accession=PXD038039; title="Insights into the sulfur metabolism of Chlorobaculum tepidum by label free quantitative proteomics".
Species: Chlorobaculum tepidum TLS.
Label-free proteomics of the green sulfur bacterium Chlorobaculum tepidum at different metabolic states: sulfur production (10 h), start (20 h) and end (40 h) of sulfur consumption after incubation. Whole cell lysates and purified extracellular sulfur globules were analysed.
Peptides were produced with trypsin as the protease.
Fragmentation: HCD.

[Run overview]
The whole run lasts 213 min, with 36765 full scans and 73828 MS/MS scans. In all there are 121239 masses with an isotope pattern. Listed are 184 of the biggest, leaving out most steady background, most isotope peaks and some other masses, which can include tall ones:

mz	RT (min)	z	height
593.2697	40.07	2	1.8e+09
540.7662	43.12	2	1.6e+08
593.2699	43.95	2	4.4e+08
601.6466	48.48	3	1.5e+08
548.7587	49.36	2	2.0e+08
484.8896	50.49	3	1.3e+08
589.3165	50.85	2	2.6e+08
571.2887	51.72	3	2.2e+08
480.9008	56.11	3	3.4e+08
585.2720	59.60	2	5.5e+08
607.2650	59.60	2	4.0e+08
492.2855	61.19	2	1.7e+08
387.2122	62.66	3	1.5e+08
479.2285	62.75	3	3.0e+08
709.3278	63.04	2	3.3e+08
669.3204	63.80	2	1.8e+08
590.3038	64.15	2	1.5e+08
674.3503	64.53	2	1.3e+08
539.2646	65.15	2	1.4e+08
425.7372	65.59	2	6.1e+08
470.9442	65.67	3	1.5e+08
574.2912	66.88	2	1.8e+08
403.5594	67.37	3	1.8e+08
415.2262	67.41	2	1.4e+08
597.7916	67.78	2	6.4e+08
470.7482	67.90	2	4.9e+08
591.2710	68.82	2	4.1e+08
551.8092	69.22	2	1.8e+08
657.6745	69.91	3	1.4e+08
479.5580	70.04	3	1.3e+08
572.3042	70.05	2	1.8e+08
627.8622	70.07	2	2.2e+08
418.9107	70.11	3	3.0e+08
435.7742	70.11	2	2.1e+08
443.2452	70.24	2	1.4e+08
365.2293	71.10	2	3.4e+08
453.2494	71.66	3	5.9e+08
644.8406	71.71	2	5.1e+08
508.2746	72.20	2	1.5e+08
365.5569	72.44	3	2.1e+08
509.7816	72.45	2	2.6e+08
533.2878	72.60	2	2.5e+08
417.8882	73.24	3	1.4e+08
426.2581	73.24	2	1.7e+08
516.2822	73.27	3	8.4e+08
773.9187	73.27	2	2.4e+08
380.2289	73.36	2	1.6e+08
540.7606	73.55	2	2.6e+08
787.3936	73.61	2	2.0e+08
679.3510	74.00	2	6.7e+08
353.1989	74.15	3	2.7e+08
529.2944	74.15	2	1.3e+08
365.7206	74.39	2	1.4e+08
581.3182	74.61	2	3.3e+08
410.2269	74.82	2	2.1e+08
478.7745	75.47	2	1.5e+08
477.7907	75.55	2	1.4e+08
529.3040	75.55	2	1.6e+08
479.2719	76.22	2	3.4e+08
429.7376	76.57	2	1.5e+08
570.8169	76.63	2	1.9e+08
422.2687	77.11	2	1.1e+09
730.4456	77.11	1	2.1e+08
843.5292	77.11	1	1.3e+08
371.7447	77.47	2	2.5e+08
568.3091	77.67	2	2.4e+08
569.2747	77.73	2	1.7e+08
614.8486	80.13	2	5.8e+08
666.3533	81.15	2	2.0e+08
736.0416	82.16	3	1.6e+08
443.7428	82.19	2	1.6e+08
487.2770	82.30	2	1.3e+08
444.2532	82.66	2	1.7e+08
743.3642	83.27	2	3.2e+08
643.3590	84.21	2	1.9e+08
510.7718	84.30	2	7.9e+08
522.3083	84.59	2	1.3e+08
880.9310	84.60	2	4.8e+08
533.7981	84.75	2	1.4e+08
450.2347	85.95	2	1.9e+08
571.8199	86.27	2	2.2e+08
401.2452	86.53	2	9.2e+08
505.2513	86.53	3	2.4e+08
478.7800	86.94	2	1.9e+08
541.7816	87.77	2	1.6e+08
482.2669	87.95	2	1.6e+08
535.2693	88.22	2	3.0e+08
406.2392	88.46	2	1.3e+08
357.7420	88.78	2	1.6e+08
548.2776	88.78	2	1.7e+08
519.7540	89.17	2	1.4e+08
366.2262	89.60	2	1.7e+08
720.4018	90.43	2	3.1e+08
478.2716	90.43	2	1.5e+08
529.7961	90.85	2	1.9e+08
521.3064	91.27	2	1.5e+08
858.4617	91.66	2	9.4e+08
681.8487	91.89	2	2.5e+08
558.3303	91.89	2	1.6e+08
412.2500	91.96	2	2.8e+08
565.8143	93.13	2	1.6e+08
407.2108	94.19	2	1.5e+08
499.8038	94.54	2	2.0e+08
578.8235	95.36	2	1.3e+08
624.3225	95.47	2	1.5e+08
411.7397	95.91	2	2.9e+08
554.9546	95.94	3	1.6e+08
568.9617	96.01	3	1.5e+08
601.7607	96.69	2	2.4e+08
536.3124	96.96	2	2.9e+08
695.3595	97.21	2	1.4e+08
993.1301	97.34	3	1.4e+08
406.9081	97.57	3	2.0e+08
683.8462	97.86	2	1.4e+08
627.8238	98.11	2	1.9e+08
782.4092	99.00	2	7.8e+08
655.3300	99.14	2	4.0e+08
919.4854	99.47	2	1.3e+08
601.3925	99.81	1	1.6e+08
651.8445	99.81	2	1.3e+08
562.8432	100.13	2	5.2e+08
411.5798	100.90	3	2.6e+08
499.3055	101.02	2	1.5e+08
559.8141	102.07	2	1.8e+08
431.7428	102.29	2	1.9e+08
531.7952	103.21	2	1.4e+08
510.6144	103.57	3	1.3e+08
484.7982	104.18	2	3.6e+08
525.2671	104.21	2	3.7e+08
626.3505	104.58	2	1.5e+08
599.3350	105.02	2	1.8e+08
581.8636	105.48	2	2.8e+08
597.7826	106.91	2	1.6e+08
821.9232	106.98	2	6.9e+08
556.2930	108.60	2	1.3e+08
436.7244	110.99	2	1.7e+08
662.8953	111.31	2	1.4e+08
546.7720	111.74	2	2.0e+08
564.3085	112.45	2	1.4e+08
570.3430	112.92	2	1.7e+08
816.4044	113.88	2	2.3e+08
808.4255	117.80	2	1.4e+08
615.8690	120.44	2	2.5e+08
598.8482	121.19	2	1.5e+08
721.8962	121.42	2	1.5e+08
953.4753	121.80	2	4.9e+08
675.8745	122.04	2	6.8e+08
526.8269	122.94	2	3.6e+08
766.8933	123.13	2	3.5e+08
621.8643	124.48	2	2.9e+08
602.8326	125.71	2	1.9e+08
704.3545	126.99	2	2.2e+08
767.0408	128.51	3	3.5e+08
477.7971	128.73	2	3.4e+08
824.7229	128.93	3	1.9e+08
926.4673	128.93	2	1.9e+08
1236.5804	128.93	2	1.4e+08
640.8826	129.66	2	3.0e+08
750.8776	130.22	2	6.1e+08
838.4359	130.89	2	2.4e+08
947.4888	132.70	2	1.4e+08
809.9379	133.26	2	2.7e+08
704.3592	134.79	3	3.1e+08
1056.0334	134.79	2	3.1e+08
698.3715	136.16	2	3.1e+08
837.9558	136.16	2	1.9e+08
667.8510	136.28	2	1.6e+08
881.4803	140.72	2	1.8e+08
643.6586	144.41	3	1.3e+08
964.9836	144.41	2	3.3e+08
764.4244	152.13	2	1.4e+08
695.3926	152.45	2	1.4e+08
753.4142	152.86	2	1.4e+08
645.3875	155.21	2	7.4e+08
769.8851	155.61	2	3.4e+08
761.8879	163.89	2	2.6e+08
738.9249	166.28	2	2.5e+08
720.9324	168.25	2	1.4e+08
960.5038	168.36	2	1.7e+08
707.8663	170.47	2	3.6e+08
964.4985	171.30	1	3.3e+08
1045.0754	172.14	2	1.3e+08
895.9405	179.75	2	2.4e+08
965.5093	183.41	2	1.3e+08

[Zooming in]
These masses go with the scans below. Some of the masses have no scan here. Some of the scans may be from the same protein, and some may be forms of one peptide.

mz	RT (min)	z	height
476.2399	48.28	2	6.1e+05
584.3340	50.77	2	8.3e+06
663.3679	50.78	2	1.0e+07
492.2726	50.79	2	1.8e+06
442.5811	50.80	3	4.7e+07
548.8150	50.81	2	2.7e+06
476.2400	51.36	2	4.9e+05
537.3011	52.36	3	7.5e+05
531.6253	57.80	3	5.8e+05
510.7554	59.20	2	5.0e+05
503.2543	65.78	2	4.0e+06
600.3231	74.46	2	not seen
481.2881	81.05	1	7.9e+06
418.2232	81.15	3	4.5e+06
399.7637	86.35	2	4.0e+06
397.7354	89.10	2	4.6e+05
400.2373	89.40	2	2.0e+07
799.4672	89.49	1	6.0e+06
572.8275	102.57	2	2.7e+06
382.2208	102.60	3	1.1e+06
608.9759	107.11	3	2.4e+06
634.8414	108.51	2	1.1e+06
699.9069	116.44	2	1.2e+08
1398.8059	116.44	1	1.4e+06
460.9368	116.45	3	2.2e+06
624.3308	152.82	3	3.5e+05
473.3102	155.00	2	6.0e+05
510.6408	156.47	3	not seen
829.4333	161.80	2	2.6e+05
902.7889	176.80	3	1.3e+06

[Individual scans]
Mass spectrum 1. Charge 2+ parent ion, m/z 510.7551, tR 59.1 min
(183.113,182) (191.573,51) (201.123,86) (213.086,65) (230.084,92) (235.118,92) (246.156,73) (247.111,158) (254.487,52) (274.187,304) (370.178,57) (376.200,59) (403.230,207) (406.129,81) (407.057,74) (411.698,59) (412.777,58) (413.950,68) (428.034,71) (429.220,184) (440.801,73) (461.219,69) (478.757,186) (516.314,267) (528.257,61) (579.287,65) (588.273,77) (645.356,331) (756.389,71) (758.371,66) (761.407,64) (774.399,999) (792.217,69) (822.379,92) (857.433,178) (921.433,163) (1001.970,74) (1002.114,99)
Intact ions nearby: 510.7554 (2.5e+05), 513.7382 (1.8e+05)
Hits:
- VM(ox)EEIEVR | 0.99
Protein: Schlafen AlbA-2 domain-containing protein (CT0676, Q8KEL2)
Ion assignments: 183.113 = b2-CH4SO | 247.111 = b2 | 274.187 = y2 | 403.230 = y3 | 406.129 = int(M(ox)EE) | 429.220 = y7-CH4SO 2+ | 461.219 = y7 2+ | 478.757 = precursor-CH4SO 2+ | 516.314 = y4 | 645.356 = y5 | 756.389 = y6-H2O | 774.399 = y6 | 857.433 = y7-CH4SO | 921.433 = y7

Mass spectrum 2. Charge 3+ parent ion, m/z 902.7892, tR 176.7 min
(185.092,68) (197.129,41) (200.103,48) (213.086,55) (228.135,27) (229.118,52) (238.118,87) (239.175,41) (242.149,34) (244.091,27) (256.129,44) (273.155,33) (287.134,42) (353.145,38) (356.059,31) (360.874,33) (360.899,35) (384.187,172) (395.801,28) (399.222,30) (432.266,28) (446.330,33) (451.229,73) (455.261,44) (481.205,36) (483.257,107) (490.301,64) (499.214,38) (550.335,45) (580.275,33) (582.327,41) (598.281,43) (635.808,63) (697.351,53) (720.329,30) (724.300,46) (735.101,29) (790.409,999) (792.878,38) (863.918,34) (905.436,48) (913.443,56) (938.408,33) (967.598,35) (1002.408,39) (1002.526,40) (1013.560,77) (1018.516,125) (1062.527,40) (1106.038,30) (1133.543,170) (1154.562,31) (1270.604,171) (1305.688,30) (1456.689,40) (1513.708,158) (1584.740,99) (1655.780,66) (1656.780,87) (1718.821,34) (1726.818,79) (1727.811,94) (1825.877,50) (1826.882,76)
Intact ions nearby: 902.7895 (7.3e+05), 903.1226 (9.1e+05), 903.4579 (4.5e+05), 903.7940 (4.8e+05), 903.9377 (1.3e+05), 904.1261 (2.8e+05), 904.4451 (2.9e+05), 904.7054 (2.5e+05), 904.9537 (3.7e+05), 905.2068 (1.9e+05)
Hits:
- GLLDPSAQVVAAAGWHDLDPLEFER | 0.99
Protein: Schlafen AlbA-2 domain-containing protein (CT0676, Q8KEL2)
Ion assignments: 185.092 = int(PS) | 200.103 = int(AQ) | 213.086 = int(DP) | 228.135 = int(QV) | 229.118 = int(LD) | 238.118 = int(PSA-H2O) | 242.149 = int(VAA) | 256.129 = int(PSA) | 287.134 = y2-NH3 | 384.187 = int(PSAQ) | 399.222 = b4 | 451.229 = y3 | 481.205 = int(HDLD) | 483.257 = int(PSAQV) | 580.275 = y4 | 582.327 = int(PSAQVV) | 635.808 = y10 2+ | 720.329 = y11-NH3 2+ | 790.409 = y6 | 792.878 = y13 2+ | 863.918 = y15 2+ | 905.436 = y7 | 913.443 = y16 2+ | 1018.516 = y8 | 1062.527 = y19 2+ | 1106.038 = y20 2+ | 1133.543 = y9 | 1154.562 = y21 2+ | 1270.604 = y10 | 1456.689 = y11 | 1513.708 = y12 | 1584.740 = y13 | 1655.780 = y14 | 1656.780 = y14 isotope | 1726.818 = y15 | 1727.811 = y15 isotope | 1825.877 = y16 | 1826.882 = y16 isotope

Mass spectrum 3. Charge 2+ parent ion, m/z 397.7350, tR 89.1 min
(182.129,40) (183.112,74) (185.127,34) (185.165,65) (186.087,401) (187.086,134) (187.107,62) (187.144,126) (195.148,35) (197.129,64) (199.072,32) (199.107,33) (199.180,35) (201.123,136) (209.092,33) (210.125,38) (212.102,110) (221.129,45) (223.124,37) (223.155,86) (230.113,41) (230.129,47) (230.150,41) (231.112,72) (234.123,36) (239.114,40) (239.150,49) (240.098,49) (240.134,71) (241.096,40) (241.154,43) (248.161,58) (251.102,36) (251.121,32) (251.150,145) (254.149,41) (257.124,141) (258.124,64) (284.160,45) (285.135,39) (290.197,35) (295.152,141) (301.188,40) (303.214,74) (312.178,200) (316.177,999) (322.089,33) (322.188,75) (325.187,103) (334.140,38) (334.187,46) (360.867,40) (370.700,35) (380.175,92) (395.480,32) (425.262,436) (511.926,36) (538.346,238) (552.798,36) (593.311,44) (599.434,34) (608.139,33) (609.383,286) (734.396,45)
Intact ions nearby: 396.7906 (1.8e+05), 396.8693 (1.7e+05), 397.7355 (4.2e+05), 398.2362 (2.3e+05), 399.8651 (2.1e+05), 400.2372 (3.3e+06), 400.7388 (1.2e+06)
Hits:
- ANALIHR | 0.85
Protein: Schlafen AlbA-2 domain-containing protein (CT0676, Q8KEL2)
Ion assignments: 186.087 = b2 | 239.114 = b3-H2O | 240.098 = b3-NH3 | 257.124 = b3 | 295.152 = y2-NH3 | 312.178 = y2 | 425.262 = y3 | 538.346 = y4 | 609.383 = y5

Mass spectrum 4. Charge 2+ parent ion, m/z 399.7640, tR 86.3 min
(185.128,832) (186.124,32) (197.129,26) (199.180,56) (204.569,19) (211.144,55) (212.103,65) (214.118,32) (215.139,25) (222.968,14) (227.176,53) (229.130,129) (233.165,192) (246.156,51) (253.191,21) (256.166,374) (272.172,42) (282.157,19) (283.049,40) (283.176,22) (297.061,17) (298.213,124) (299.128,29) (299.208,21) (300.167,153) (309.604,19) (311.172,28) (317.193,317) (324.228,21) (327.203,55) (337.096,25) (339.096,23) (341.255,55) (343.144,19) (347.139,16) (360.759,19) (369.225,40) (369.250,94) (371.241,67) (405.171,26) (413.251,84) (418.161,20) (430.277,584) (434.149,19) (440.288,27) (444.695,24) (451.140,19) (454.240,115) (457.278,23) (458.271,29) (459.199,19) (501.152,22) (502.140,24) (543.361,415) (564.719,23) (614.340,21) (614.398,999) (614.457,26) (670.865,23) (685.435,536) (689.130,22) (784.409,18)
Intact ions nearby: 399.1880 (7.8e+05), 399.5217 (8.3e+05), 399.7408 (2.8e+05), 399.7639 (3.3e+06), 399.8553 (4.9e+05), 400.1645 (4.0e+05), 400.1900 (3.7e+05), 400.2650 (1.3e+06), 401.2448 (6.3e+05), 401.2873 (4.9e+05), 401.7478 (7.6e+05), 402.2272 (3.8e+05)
Hits:
- LAALIAAR | 0.99
Protein: Schlafen AlbA-2 domain-containing protein (CT0676, Q8KEL2)
Ion assignments: 185.128 = b2 | 199.180 = int(LI-CO) | 227.176 = int(LI) | 229.130 = y2-NH3 | 246.156 = y2 | 256.166 = b3 | 298.213 = int(ALI) | 300.167 = y3-NH3 | 317.193 = y3 | 341.255 = a4 | 369.250 = b4 | 413.251 = y4-NH3 | 430.277 = y4 | 543.361 = y5 | 614.398 = y6 | 685.435 = y7

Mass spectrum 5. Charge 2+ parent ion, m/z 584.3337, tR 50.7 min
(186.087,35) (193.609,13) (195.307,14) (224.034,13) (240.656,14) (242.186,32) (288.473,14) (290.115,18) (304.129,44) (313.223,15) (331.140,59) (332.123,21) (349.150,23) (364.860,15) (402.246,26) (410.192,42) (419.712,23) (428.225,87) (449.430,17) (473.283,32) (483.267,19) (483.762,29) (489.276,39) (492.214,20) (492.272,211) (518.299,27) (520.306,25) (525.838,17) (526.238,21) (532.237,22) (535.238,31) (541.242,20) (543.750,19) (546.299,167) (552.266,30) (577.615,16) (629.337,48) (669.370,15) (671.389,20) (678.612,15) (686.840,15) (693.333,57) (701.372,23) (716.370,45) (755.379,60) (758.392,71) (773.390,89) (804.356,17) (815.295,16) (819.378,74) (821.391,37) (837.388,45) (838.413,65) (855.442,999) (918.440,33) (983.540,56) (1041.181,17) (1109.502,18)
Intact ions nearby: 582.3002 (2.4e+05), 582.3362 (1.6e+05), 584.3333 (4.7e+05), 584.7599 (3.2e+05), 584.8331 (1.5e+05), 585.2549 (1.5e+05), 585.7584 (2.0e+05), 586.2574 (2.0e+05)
Hits:
- AIKPGNNAGLGR | 0.99
Protein: Large ribosomal subunit protein bL27 (rpmA, Q8KCB7)
Ion assignments: 186.087 = int(NA) | 242.186 = int(IK) | 313.223 = b3 | 402.246 = y4 | 419.712 = y9-NH3 2+ | 428.225 = y9 2+ | 473.283 = y5 | 483.762 = y10-NH3 2+ | 492.272 = y10 2+ | 701.372 = y7 | 758.392 = y8 | 838.413 = y9-NH3 | 855.442 = y9 | 983.540 = y10

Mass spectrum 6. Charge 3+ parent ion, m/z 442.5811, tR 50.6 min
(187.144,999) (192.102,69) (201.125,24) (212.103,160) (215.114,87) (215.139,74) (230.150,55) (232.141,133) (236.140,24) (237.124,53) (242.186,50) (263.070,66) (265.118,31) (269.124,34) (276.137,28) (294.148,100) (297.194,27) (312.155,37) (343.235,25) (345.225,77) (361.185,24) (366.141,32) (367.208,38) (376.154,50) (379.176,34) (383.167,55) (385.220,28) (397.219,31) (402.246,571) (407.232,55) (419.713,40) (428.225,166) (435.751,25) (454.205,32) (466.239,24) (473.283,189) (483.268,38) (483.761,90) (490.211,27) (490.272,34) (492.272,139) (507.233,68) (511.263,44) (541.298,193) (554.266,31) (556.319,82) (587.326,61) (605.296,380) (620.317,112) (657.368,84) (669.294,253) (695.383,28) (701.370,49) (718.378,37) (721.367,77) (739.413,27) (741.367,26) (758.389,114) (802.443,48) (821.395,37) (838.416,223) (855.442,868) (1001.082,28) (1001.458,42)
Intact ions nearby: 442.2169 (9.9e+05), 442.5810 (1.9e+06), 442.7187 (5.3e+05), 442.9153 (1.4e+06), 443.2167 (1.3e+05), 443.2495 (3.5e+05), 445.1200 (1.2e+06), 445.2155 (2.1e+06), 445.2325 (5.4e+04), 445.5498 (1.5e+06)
Compared with scan 5, this peptide measures about 158.07 Da heavier. The two peak together, so the shorter may have broken off the longer in the ion source. Shared peaks include scan 5's y4, y5, y7, y8, y9, y9 2+ and y10 2+.
Hits:
- GTAIKPGNNAGLGR | 0.99
Protein: Large ribosomal subunit protein bL27 (rpmA, Q8KCB7)
Ion assignments: 212.103 = b3-H2O | 215.114 = y2-NH3 | 232.141 = y2 | 242.186 = int(IK) | 269.124 = int(PGN) | 345.225 = y3 | 383.167 = int(PGNN) | 385.220 = y4-NH3 | 397.219 = int(KPGN) | 402.246 = y4 | 419.713 = y9-NH3 2+ | 428.225 = y9 2+ | 454.205 = int(PGNNA) | 473.283 = y5 | 483.761 = y10-NH3 2+ | 492.272 = y10 2+ | 587.326 = y6 | 701.370 = y7 | 739.413 = b8 | 741.367 = y8-NH3 | 758.389 = y8 | 838.416 = y9-NH3 | 855.442 = y9
Probable second peptide in the scan: YTLQM(ox)GR/2 at m/z 442.72, with 265.118 = b2 | 379.176 = y3 | 507.233 = y4 | 620.317 = y5 | 721.367 = y6

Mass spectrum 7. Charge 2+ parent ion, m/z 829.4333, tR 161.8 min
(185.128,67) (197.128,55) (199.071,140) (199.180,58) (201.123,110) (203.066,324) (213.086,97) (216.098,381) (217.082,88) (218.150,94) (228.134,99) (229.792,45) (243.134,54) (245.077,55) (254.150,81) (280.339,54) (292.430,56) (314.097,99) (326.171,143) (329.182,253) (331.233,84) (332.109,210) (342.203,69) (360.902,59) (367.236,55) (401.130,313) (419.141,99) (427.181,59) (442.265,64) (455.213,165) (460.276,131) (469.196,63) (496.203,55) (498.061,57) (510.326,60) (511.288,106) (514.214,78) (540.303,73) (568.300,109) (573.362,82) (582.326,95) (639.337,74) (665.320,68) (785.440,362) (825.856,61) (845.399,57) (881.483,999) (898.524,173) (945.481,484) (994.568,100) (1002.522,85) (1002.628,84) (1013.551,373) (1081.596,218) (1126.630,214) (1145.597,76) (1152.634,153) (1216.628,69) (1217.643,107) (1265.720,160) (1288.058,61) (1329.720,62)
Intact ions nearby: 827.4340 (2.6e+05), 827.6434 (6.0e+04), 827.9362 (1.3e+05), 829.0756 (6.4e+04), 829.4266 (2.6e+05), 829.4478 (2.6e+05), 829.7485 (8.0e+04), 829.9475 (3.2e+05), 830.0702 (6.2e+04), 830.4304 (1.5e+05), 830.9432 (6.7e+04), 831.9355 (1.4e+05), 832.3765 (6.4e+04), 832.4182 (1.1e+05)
Hits:
- SDESLLDLPDLELAK | 0.99
Protein: Schlafen AlbA-2 domain-containing protein (CT0676, Q8KEL2)
Ion assignments: 185.128 = int(LA) | 199.071 = int(ES-H2O) | 201.123 = y2-NH3 | 203.066 = b2 | 213.086 = int(PD) | 217.082 = int(ES) | 218.150 = y2 | 243.134 = int(LE) | 245.077 = int(DE) | 314.097 = b3-H2O | 326.171 = int(DLP) | 331.233 = y3 | 332.109 = b3 | 342.203 = int(LLD) | 401.130 = b4-H2O | 419.141 = b4 | 442.265 = y4-H2O | 455.213 = int(PDLE) | 460.276 = y4 | 514.214 = b5-H2O | 568.300 = int(PDLEL) | 573.362 = y5 | 639.337 = int(PDLELA) | 785.440 = y7 | 898.524 = y8 | 1013.551 = y9 | 1126.630 = y10
Probable second peptide in the scan: TNILASIPVGEAM(ox)LGR/2 at m/z 829.45, with 216.098 = b2 | 329.182 = b3 | 945.481 = y9 | 1145.597 = y11 | 1216.628 = y12 | 1329.720 = y13

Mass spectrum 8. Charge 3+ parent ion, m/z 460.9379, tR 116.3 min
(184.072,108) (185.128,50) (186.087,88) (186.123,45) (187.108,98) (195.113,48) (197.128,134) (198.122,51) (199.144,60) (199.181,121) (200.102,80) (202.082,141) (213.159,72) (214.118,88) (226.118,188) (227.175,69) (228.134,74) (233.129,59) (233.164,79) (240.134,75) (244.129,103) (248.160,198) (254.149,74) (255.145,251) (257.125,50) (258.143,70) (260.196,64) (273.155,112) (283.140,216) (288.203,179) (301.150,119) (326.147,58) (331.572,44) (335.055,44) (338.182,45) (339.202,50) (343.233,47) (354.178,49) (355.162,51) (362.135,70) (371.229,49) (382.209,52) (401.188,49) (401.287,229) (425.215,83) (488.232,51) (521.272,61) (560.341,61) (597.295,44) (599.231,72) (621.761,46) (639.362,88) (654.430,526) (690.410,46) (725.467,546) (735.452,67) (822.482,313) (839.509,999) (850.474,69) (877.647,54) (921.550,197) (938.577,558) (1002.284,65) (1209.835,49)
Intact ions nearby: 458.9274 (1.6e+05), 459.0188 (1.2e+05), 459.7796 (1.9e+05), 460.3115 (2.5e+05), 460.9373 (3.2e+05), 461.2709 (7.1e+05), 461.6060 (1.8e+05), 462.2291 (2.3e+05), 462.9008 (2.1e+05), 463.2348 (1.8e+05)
Hits:
- AAGGSVVNAGT(-h2o)IILR | 0.85
Protein: Large ribosomal subunit protein bL27 (rpmA, Q8KCB7)
Ion assignments: 184.072 = int(GGS-H2O) | 186.087 = int(NA) | 186.123 = int(VN-CO) | 187.108 = int(SV) | 197.128 = int(T(-h2o)I) | 199.144 = int(VV) | 199.181 = int(II-CO) | 200.102 = b3 | 202.082 = int(GGS) | 214.118 = int(VN) | 226.118 = int(GSV-H2O) | 227.175 = int(II) | 244.129 = int(GSV) | 254.149 = int(GT(-h2o)I) | 257.125 = b4 | 288.203 = y2 | 301.150 = int(GGSV) | 326.147 = b5-H2O | 401.287 = y3 | 425.215 = b6-H2O | 654.430 = y6 | 725.467 = y7 | 822.482 = y8-NH3 | 839.509 = y8 | 921.550 = y9-NH3 | 938.577 = y9

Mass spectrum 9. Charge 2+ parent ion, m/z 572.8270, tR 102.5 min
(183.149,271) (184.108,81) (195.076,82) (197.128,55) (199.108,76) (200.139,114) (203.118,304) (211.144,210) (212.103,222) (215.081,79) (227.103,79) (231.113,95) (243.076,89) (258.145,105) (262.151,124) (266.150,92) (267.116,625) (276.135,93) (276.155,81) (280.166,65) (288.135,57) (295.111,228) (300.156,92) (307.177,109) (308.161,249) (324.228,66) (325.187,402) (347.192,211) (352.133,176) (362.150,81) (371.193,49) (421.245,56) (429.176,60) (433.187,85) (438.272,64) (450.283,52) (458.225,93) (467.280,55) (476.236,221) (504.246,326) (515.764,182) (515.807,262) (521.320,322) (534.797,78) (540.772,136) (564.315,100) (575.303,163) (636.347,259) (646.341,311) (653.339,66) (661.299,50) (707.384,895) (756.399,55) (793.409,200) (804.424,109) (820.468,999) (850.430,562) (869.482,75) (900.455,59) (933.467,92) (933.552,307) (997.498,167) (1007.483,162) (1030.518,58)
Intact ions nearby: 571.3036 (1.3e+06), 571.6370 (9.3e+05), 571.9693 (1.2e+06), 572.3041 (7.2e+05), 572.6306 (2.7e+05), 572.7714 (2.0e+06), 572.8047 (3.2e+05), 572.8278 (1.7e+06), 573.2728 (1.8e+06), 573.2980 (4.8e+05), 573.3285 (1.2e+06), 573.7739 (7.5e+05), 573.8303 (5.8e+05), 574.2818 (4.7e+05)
Hits:
- NPLLADAFKR | 0.99
Protein: Schlafen AlbA-2 domain-containing protein (CT0676, Q8KEL2)
Ion assignments: 184.108 = a2 | 195.076 = b2-NH3 | 212.103 = b2 | 300.156 = int(LAD) | 307.177 = b3-H2O | 308.161 = b3-NH3 | 324.228 = int(PLL) | 325.187 = b3 | 371.193 = int(LADA) | 421.245 = b4-NH3 | 438.272 = b4 | 450.283 = y3 | 467.280 = y8 2+ | 515.807 = y9 2+ | 521.320 = y4 | 564.315 = precursor-NH3 2+ | 636.347 = y5 | 707.384 = y6 | 820.468 = y7 | 933.552 = y8
Probable second peptide in the scan: M(ox)FGFAVEAEK/2 at m/z 572.77, with 276.155 = y2 | 295.111 = b2 | 347.192 = y3 | 352.133 = b3 | 476.236 = y4 | 575.303 = y5 | 646.341 = y6 | 793.409 = y7 | 850.430 = y8 | 997.498 = y9

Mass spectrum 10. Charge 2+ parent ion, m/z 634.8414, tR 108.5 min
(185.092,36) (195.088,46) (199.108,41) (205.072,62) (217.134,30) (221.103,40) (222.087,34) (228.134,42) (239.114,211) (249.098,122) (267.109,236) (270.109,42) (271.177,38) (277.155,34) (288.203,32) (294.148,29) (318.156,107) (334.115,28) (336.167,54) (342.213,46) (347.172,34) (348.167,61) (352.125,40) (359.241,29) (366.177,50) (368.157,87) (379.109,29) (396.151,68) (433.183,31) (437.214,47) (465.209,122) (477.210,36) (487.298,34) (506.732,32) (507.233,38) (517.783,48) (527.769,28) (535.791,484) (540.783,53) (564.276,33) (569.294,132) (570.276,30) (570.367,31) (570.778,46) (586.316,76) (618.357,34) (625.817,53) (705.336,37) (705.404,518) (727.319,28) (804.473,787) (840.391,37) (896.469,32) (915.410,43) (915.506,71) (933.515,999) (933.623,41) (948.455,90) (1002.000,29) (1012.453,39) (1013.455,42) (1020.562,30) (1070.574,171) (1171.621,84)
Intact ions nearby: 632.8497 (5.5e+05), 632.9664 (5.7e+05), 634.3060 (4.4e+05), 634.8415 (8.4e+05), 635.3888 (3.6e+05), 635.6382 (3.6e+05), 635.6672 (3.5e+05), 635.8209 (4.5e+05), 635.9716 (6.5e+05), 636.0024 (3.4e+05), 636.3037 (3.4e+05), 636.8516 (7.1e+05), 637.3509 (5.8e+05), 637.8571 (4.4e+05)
Hits:
- PTHEVAFQALR | 0.98
Protein: Schlafen AlbA-2 domain-containing protein (CT0676, Q8KEL2)
Ion assignments: 199.108 = b2 | 221.103 = int(TH-H2O) | 239.114 = int(TH) | 249.098 = int(HE-H2O) | 267.109 = int(HE) | 271.177 = y2-NH3 | 288.203 = y2 | 336.167 = b3 | 342.213 = y3-NH3 | 347.172 = int(AFQ) | 348.167 = int(HEV-H2O) | 359.241 = y3 | 366.177 = int(HEV) | 368.157 = int(THE) | 437.214 = a4 | 465.209 = b4 | 487.298 = y4 | 535.791 = y9 2+ | 564.276 = b5 | 586.316 = y10 2+ | 705.404 = y6 | 804.473 = y7 | 915.506 = y8-H2O | 933.515 = y8 | 1070.574 = y9 | 1171.621 = y10

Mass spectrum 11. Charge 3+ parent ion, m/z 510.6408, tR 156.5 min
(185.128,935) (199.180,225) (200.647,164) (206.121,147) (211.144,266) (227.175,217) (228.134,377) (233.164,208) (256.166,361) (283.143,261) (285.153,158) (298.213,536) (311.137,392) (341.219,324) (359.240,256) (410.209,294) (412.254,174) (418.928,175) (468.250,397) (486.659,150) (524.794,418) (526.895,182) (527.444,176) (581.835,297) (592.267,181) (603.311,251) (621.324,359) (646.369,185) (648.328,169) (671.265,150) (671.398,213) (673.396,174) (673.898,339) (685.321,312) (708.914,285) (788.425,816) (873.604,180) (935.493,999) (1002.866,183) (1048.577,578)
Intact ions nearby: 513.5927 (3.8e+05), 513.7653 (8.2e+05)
Hits:
- LAALLLFGKEDALR | 0.99
Protein: Schlafen AlbA-2 domain-containing protein (CT0676, Q8KEL2)
Ion assignments: 185.128 = b2 | 199.180 = int(LL-CO) | 227.175 = int(LL) | 256.166 = b3 | 298.213 = int(ALL) | 359.240 = y3 | 468.250 = y8 2+ | 524.794 = y9 2+ | 603.311 = y5 | 673.396 = y12 2+ | 708.914 = y13 2+ | 788.425 = y7 | 935.493 = y8 | 1048.577 = y9

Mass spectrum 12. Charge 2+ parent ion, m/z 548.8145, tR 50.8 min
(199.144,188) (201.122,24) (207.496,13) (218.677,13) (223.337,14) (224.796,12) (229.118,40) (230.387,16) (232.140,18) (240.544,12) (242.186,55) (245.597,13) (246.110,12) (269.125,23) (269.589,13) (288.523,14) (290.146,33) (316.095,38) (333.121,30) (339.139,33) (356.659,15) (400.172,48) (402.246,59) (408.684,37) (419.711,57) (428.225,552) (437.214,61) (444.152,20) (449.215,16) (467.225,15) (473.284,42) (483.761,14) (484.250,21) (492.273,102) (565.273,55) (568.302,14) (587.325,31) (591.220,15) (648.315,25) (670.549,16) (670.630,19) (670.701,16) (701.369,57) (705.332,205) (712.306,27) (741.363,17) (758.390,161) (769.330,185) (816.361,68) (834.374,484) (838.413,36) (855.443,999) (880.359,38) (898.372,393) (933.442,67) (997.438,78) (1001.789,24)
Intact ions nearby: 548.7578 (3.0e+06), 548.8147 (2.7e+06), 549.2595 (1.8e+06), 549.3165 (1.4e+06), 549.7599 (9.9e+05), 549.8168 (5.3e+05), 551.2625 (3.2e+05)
Against scan 5, this peptide measures about 71.04 Da lighter. Shared peaks include scan 5's y4, y5, y7, y8, y9, y9 2+ and y10 2+. Shifted by that mass: that scan's b3 to 242.186 (b2 here).
Hits:
- IKPGNNAGLGR | 0.99
Protein: Large ribosomal subunit protein bL27 (rpmA, Q8KCB7)
Ion assignments: 232.140 = y2 | 242.186 = b2 | 269.125 = int(PGN) | 402.246 = y4 | 419.711 = y9-NH3 2+ | 428.225 = y9 2+ | 473.284 = y5 | 483.761 = y10-NH3 2+ | 492.273 = y10 2+ | 587.325 = y6 | 701.369 = y7 | 741.363 = y8-NH3 | 758.390 = y8 | 838.413 = y9-NH3 | 855.443 = y9

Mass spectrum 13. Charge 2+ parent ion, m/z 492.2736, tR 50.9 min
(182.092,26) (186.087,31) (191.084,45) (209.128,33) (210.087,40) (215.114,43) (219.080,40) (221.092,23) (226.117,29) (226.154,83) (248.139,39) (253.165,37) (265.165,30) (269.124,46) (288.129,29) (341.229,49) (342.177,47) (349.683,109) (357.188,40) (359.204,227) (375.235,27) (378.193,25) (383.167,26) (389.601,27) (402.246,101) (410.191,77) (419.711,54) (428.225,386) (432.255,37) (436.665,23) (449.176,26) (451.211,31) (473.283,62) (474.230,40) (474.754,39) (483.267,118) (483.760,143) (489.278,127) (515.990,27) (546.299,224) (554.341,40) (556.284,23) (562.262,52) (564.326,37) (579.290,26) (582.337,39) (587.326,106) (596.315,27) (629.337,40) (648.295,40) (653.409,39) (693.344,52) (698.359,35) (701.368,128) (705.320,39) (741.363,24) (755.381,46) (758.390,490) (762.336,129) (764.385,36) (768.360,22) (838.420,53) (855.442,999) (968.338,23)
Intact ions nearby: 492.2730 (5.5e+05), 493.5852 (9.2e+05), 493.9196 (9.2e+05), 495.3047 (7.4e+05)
Relative to scan 12, the neutral mass is about 113.08 Da lighter. The two peak together, so the shorter may have broken off the longer in the ion source. Recurring here: that scan's y4, y5, y6, y7, y8, y9 and y9 2+.
Hits:
- KPGNNAGLGR | 0.99
Protein: Large ribosomal subunit protein bL27 (rpmA, Q8KCB7)
Ion assignments: 186.087 = int(NA) | 209.128 = b2-NH3 | 215.114 = y2-NH3 | 226.154 = b2 | 265.165 = b3-H2O | 269.124 = int(PGN) | 383.167 = int(PGNN) | 402.246 = y4 | 419.711 = y9-NH3 2+ | 428.225 = y9 2+ | 473.283 = y5 | 483.267 = precursor-H2O 2+ | 483.760 = precursor-NH3 2+ | 587.326 = y6 | 701.368 = y7 | 741.363 = y8-NH3 | 758.390 = y8 | 838.420 = y9-NH3 | 855.442 = y9

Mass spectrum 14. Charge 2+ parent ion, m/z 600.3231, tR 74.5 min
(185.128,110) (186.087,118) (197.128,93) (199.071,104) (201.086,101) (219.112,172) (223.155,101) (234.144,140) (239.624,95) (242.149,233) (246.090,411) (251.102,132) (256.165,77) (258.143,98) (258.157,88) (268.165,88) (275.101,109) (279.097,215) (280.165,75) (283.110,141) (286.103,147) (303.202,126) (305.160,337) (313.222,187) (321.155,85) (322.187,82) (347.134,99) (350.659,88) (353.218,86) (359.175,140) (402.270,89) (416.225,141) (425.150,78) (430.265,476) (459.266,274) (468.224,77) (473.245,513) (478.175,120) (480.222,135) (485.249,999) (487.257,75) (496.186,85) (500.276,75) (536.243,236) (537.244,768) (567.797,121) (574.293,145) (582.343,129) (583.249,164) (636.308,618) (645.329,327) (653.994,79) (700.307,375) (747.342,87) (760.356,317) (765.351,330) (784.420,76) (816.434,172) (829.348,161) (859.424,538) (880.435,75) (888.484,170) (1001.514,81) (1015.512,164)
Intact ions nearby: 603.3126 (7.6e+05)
Hits:
- ALGVVDAN(deam)GQVR | 0.99
Protein: Schlafen AlbA-2 domain-containing protein (CT0676, Q8KEL2)
Ion assignments: 185.128 = b2 | 242.149 = b3 | 459.266 = y4 | 574.293 = y5 | 645.329 = y6 | 760.356 = y7 | 859.424 = y8 | 1015.512 = y10

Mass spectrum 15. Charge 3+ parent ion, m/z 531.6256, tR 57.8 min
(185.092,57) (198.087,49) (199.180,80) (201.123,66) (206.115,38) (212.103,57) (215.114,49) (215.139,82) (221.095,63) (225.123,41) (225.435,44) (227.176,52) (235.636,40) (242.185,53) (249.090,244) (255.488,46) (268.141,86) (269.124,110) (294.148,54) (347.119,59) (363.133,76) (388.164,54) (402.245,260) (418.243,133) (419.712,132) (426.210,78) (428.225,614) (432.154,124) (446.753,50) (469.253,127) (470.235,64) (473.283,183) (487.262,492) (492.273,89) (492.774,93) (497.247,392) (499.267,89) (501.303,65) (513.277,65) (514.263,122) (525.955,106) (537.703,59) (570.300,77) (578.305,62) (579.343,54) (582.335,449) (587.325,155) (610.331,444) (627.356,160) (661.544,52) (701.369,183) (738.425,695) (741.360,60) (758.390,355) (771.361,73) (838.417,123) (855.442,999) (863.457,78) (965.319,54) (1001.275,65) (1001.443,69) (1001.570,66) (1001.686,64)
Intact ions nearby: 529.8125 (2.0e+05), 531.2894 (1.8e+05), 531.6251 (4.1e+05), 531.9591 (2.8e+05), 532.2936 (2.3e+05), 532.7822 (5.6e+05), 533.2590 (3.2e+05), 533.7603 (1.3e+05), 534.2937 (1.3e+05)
Relative to scan 6, this peptide measures about 267.13 Da heavier. Recurring here: that scan's y4, y5, y6, y7, y8, y9, y9 2+ and y10 2+.
Hits:
- (pyro)-QRGTAIKPGNNAGLGR | 0.99
Protein: Large ribosomal subunit protein bL27 (rpmA, Q8KCB7)
Ion assignments: 215.114 = y2-NH3 | 242.185 = int(IK) | 268.141 = b2 | 269.124 = int(PGN) | 402.245 = y4 | 418.243 = b8 2+ | 419.712 = y9-NH3 2+ | 426.210 = b4 | 428.225 = y9 2+ | 446.753 = b9 2+ | 469.253 = a5 | 473.283 = y5 | 492.273 = y10 2+ | 492.774 = y10 2+ isotope | 497.247 = b5 | 570.300 = y6-NH3 | 582.335 = a6 | 587.325 = y6 | 610.331 = b6 | 701.369 = y7 | 738.425 = b7 | 741.360 = y8-NH3 | 758.390 = y8 | 838.417 = y9-NH3 | 855.442 = y9

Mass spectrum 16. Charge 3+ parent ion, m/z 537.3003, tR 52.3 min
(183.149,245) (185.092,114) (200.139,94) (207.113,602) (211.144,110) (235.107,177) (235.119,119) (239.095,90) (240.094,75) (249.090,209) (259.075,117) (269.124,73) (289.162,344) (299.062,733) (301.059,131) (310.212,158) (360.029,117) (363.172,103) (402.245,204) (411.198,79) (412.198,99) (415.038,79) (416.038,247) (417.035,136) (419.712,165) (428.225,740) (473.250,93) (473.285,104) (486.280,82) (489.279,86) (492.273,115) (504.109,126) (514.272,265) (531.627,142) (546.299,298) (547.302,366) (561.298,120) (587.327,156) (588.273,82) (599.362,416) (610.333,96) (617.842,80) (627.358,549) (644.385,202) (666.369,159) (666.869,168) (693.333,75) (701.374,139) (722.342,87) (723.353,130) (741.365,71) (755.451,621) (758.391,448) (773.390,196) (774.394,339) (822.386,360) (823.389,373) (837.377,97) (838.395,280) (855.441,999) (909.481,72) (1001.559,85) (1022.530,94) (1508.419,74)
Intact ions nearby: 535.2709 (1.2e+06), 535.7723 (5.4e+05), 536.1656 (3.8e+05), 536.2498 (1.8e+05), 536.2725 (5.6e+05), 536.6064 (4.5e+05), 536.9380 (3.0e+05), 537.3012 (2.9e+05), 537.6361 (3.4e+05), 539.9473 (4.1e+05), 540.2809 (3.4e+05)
Against scan 15, the neutral mass is about 17.02 Da heavier. The peaks in common include scan 15's y4, y5, y6, y7, y8, y9, y9 2+ and y10 2+. Shifted by that mass: scan 15's b5 to 514.272, b6 to 627.358, b7 to 755.451.
Hits:
- QRGTAIKPGNNAGLGR | 0.99
Protein: Large ribosomal subunit protein bL27 (rpmA, Q8KCB7)
Ion assignments: 269.124 = int(PGN) | 402.245 = y4 | 419.712 = y9-NH3 2+ | 428.225 = y9 2+ | 473.285 = y5 | 486.280 = a5 | 492.273 = y10 2+ | 514.272 = b5 | 531.627 = precursor-NH3 3+ | 587.327 = y6 | 599.362 = a6 | 610.333 = b6-NH3 | 627.358 = b6 | 701.374 = y7 | 741.365 = y8-NH3 | 755.451 = b7 | 758.391 = y8 | 855.441 = y9

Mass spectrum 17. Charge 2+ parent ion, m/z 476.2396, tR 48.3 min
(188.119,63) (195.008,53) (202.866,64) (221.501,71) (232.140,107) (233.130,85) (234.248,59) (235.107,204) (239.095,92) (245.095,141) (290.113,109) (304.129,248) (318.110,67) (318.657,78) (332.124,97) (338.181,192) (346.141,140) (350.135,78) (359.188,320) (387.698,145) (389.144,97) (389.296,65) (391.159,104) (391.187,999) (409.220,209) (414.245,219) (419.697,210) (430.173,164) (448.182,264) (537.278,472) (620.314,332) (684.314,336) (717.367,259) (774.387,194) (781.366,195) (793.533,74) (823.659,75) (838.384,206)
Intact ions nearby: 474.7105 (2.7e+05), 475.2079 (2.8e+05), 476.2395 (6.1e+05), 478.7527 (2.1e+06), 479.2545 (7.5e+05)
Hits:
- LGPM(ox)QAYR | 0.99
Protein: Schlafen AlbA-2 domain-containing protein (CT0676, Q8KEL2)
Ion assignments: 235.107 = int(AY) | 245.095 = int(PM(ox)) | 338.181 = y2 | 359.188 = y6-CH4SO 2+ | 387.698 = y7-CH4SO 2+ | 391.187 = y6 2+ | 409.220 = y3 | 419.697 = y7 2+ | 430.173 = int(GPM(ox)Q) | 537.278 = y4 | 620.314 = y5-CH4SO | 684.314 = y5 | 717.367 = y6-CH4SO | 774.387 = y7-CH4SO | 781.366 = y6 | 838.384 = y7

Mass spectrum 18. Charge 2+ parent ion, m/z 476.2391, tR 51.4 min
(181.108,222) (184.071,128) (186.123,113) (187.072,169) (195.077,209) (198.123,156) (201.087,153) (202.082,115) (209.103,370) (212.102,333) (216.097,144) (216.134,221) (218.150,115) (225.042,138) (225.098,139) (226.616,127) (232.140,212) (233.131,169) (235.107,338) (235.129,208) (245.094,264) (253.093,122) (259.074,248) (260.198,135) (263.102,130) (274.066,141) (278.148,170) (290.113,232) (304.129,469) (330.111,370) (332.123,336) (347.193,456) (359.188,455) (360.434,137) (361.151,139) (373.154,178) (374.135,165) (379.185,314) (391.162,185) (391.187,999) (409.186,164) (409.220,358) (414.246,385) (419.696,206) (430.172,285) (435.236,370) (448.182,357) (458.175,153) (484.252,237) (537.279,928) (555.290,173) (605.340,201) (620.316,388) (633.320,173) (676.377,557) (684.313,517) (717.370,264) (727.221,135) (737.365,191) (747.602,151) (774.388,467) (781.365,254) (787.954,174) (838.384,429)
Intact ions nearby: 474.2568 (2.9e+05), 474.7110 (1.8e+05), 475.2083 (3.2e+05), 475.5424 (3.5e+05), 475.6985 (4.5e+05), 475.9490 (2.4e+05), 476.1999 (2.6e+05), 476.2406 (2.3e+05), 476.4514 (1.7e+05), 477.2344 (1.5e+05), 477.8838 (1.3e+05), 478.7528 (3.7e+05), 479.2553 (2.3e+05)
Same precursor as scan 17, but 3 min later. The peaks in common include that scan's y3, y4, y5, y6, y6 2+, y7 and y7 2+.
Hits:
- LGPM(ox)QAYR | 0.99
Protein: Schlafen AlbA-2 domain-containing protein (CT0676, Q8KEL2)
Ion assignments: 359.188 = y6-CH4SO 2+ | 373.154 = int(PM(ox)Q) | 391.187 = y6 2+ | 409.220 = y3 | 419.696 = y7 2+ | 430.172 = int(GPM(ox)Q) | 537.279 = y4 | 620.316 = y5-CH4SO | 684.313 = y5 | 717.370 = y6-CH4SO | 774.388 = y7-CH4SO | 781.365 = y6 | 838.384 = y7

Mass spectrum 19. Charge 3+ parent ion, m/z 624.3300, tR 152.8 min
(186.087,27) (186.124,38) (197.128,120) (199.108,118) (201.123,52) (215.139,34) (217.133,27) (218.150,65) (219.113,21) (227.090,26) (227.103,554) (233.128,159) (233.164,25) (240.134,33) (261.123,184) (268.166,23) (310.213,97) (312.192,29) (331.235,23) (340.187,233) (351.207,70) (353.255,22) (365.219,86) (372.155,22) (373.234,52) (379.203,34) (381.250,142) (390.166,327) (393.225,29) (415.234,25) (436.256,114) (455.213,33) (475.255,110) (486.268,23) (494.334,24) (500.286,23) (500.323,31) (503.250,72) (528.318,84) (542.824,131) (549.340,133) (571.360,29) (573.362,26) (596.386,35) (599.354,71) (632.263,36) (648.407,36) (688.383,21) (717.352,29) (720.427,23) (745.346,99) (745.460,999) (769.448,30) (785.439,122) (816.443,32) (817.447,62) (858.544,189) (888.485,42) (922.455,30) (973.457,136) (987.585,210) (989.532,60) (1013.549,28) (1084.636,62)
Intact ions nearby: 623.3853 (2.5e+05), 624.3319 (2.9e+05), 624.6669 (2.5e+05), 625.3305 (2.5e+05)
Against scan 7, this peptide measures about 213.12 Da heavier. Recurring here: scan 7's y2, y3, y5, y7 and y9. Shifted by that mass: that scan's b4 to 632.263 (b6 here).
Hits:
- GRSDESLLDLPDLELAK | 0.90
Protein: Schlafen AlbA-2 domain-containing protein (CT0676, Q8KEL2)
Ion assignments: 201.123 = y2-NH3 | 218.150 = y2 | 331.235 = y3 | 393.225 = y7 2+ | 573.362 = y5 | 632.263 = b6 | 688.383 = y6 | 717.352 = a7 | 745.346 = b7 | 785.439 = y7 | 973.457 = b9 | 1013.549 = y9

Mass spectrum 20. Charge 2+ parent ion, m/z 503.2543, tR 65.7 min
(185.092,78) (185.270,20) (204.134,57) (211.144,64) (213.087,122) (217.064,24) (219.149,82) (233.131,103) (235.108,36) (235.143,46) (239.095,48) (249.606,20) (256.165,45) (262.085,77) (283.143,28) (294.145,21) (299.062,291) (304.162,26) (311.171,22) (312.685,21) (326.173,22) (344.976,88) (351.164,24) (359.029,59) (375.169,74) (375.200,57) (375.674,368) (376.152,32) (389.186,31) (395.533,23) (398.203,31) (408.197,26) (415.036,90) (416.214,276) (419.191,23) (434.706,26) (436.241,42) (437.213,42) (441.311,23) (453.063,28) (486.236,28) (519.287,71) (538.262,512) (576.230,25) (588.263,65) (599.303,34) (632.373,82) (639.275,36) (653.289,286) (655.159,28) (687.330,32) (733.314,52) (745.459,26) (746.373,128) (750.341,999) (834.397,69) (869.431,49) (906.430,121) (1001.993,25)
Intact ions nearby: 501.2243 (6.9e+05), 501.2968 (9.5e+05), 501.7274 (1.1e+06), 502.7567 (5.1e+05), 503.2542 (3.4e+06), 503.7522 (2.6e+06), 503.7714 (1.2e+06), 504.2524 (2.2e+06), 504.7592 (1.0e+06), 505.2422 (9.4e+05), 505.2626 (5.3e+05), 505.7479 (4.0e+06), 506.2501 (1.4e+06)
Hits:
- VGVPDYAER | 0.99
Protein: Schlafen AlbA-2 domain-containing protein (CT0676, Q8KEL2)
Ion assignments: 185.092 = int(PD-CO) | 213.087 = int(PD) | 235.108 = int(YA) | 256.165 = b3 | 304.162 = y2 | 375.200 = y3 | 375.674 = y6 2+ | 376.152 = int(PDY) | 538.262 = y4 | 576.230 = int(PDYAE) | 653.289 = y5 | 733.314 = y6-NH3 | 750.341 = y6 | 906.430 = y8
Probable second peptide in the scan: M(ox)IFYSTTK/2 at m/z 503.75, with 408.197 = b3 | 436.241 = y4 | 599.303 = y5 | 746.373 = y6

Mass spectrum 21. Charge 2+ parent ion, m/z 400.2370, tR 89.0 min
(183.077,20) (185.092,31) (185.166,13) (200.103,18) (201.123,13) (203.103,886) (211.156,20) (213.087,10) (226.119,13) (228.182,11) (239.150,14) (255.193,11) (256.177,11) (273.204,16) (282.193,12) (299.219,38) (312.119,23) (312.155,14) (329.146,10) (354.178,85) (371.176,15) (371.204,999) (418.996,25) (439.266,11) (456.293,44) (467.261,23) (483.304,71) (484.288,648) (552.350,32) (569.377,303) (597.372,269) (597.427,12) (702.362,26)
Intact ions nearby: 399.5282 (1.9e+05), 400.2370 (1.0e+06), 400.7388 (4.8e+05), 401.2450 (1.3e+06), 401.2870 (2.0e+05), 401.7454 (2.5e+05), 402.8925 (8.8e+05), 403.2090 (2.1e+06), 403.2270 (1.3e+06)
Hits:
- RVDIIPS | 0.98
Protein: Large ribosomal subunit protein bL27 (rpmA, Q8KCB7)
Ion assignments: 185.092 = y2-H2O | 203.103 = y2 | 228.182 = a2 | 239.150 = b2-NH3 | 256.177 = b2 | 354.178 = b3-NH3 | 371.204 = b3 | 456.293 = a4 | 467.261 = b4-NH3 | 484.288 = b4 | 569.377 = a5 | 597.372 = b5

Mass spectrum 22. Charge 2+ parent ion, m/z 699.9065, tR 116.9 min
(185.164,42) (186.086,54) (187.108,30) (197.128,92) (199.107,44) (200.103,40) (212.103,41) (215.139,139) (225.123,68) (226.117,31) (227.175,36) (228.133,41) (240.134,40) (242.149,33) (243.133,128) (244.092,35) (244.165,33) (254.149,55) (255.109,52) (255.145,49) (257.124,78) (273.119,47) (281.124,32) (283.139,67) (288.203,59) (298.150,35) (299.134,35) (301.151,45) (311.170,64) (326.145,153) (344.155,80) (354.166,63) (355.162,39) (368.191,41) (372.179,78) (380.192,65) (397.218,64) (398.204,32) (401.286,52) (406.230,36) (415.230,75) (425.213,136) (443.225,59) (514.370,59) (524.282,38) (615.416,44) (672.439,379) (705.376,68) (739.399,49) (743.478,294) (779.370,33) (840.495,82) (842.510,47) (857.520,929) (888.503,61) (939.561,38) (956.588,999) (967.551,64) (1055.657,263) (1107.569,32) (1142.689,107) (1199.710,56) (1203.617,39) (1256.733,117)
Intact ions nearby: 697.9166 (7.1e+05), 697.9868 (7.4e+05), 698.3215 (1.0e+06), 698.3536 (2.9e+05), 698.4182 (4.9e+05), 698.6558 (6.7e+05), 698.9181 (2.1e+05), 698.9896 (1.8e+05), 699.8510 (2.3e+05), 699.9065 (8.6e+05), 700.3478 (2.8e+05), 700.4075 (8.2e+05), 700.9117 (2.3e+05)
Relative to scan 8, this peptide measures about 18.01 Da heavier. Shared peaks include that scan's b3, b4, y2 and y3. Shifted by that mass: that scan's y6 to 672.439, y7 to 743.478, y8 to 857.520, y9 to 956.588.
Hits:
- AAGGSVVNAGTIILR | 0.99
Protein: Large ribosomal subunit protein bL27 (rpmA, Q8KCB7)
Ion assignments: 186.086 = int(NA) | 187.108 = int(SV) | 197.128 = int(TI-H2O) | 200.103 = b3 | 215.139 = int(TI) | 227.175 = int(II) | 257.124 = b4 | 273.119 = int(AGGS) | 288.203 = y2 | 301.151 = int(GGSV) | 326.145 = b5-H2O | 344.155 = b5 | 401.286 = y3 | 415.230 = a6 | 425.213 = b6-H2O | 443.225 = b6 | 514.370 = y4 | 524.282 = b7-H2O | 615.416 = y5 | 672.439 = y6 | 743.478 = y7 | 840.495 = y8-NH3 | 857.520 = y8 | 939.561 = y9-NH3 | 956.588 = y9 | 1055.657 = y10 | 1142.689 = y11 | 1199.710 = y12 | 1256.733 = y13

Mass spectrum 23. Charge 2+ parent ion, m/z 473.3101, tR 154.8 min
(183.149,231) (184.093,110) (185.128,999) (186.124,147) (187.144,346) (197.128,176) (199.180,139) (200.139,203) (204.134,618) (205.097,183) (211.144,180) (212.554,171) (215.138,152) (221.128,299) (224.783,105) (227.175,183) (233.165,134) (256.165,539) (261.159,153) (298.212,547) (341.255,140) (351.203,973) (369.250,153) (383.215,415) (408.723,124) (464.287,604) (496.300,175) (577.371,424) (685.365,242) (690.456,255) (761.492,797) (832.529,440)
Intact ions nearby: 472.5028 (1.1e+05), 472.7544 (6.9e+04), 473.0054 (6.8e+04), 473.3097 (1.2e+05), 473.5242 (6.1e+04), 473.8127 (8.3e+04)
Relative to scan 11, the neutral mass is about 584.29 Da lighter. Recurring here: scan 11's b2 and b3. Moved by the same mass: scan 11's y7 to 204.134 (y2 here), y8 to 351.203 (y3 here), y9 to 464.287 (y4 here).
Hits:
- LAALLLFGK | 0.99
Protein: Schlafen AlbA-2 domain-containing protein (CT0676, Q8KEL2)
Ion assignments: 185.128 = b2 | 186.124 = y2-H2O | 199.180 = int(LL-CO) | 204.134 = y2 | 205.097 = int(FG) | 227.175 = int(LL) | 233.165 = int(LF-CO) | 256.165 = b3 | 261.159 = int(LF) | 298.212 = int(ALL) | 341.255 = a4 | 351.203 = y3 | 369.250 = b4 | 464.287 = y4 | 577.371 = y5 | 690.456 = y6 | 761.492 = y7 | 832.529 = y8

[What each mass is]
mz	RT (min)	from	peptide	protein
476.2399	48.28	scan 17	LGPM(ox)QAYR	Schlafen AlbA-2 domain-containing protein (Q8KEL2)
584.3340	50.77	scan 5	AIKPGNNAGLGR	rpmA
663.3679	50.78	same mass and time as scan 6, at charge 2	GTAIKPGNNAGLGR	rpmA
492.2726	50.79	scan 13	KPGNNAGLGR	rpmA
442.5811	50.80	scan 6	GTAIKPGNNAGLGR	rpmA
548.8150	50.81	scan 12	IKPGNNAGLGR	rpmA
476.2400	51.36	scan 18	LGPM(ox)QAYR	Schlafen AlbA-2 domain-containing protein (Q8KEL2)
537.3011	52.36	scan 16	QRGTAIKPGNNAGLGR	rpmA
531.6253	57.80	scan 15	(pyro)-QRGTAIKPGNNAGLGR	rpmA
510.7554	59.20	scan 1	VM(ox)EEIEVR	Schlafen AlbA-2 domain-containing protein (Q8KEL2)
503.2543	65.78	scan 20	VGVPDYAER	Schlafen AlbA-2 domain-containing protein (Q8KEL2)
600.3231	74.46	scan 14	ALGVVDAN(deam)GQVR	Schlafen AlbA-2 domain-containing protein (Q8KEL2)
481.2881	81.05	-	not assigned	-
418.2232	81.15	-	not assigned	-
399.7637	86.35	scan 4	LAALIAAR	Schlafen AlbA-2 domain-containing protein (Q8KEL2)
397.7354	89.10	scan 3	ANALIHR	Schlafen AlbA-2 domain-containing protein (Q8KEL2)
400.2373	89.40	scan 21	RVDIIPS	rpmA
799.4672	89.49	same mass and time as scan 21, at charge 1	RVDIIPS	rpmA
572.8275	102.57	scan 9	NPLLADAFKR	Schlafen AlbA-2 domain-containing protein (Q8KEL2)
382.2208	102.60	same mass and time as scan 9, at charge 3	NPLLADAFKR	Schlafen AlbA-2 domain-containing protein (Q8KEL2)
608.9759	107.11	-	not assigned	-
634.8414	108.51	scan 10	PTHEVAFQALR	Schlafen AlbA-2 domain-containing protein (Q8KEL2)
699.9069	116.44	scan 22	AAGGSVVNAGTIILR	rpmA
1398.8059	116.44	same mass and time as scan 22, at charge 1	AAGGSVVNAGTIILR	rpmA
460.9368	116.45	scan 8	AAGGSVVNAGT(-h2o)IILR	rpmA
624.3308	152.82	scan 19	GRSDESLLDLPDLELAK	Schlafen AlbA-2 domain-containing protein (Q8KEL2)
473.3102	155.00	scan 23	LAALLLFGK	Schlafen AlbA-2 domain-containing protein (Q8KEL2)
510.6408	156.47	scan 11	LAALLLFGKEDALR	Schlafen AlbA-2 domain-containing protein (Q8KEL2)
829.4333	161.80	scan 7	SDESLLDLPDLELAK	Schlafen AlbA-2 domain-containing protein (Q8KEL2)
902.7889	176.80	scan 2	GLLDPSAQVVAAAGWHDLDPLEFER	Schlafen AlbA-2 domain-containing protein (Q8KEL2)

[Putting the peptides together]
- Scans 1, 2, 3, 4, 7, 9, 10, 11, 14, 17, 18, 19, 20 and 23: 13 peptides of Schlafen AlbA-2 domain-containing protein (CT0676, Q8KEL2). These scans cover residues 77-84, 151-175, 185-213, 217-230, 234-244, 261-268, 285-293, 300-306, 349-358 and 530-537 of its 565 residues.
- Scans 5, 6, 8, 12, 13, 15, 16, 21 and 22: 7 peptides of Large ribosomal subunit protein bL27 (rpmA, Q8KCB7). These scans cover residues 25-55 and 78-84 of its 84 residues.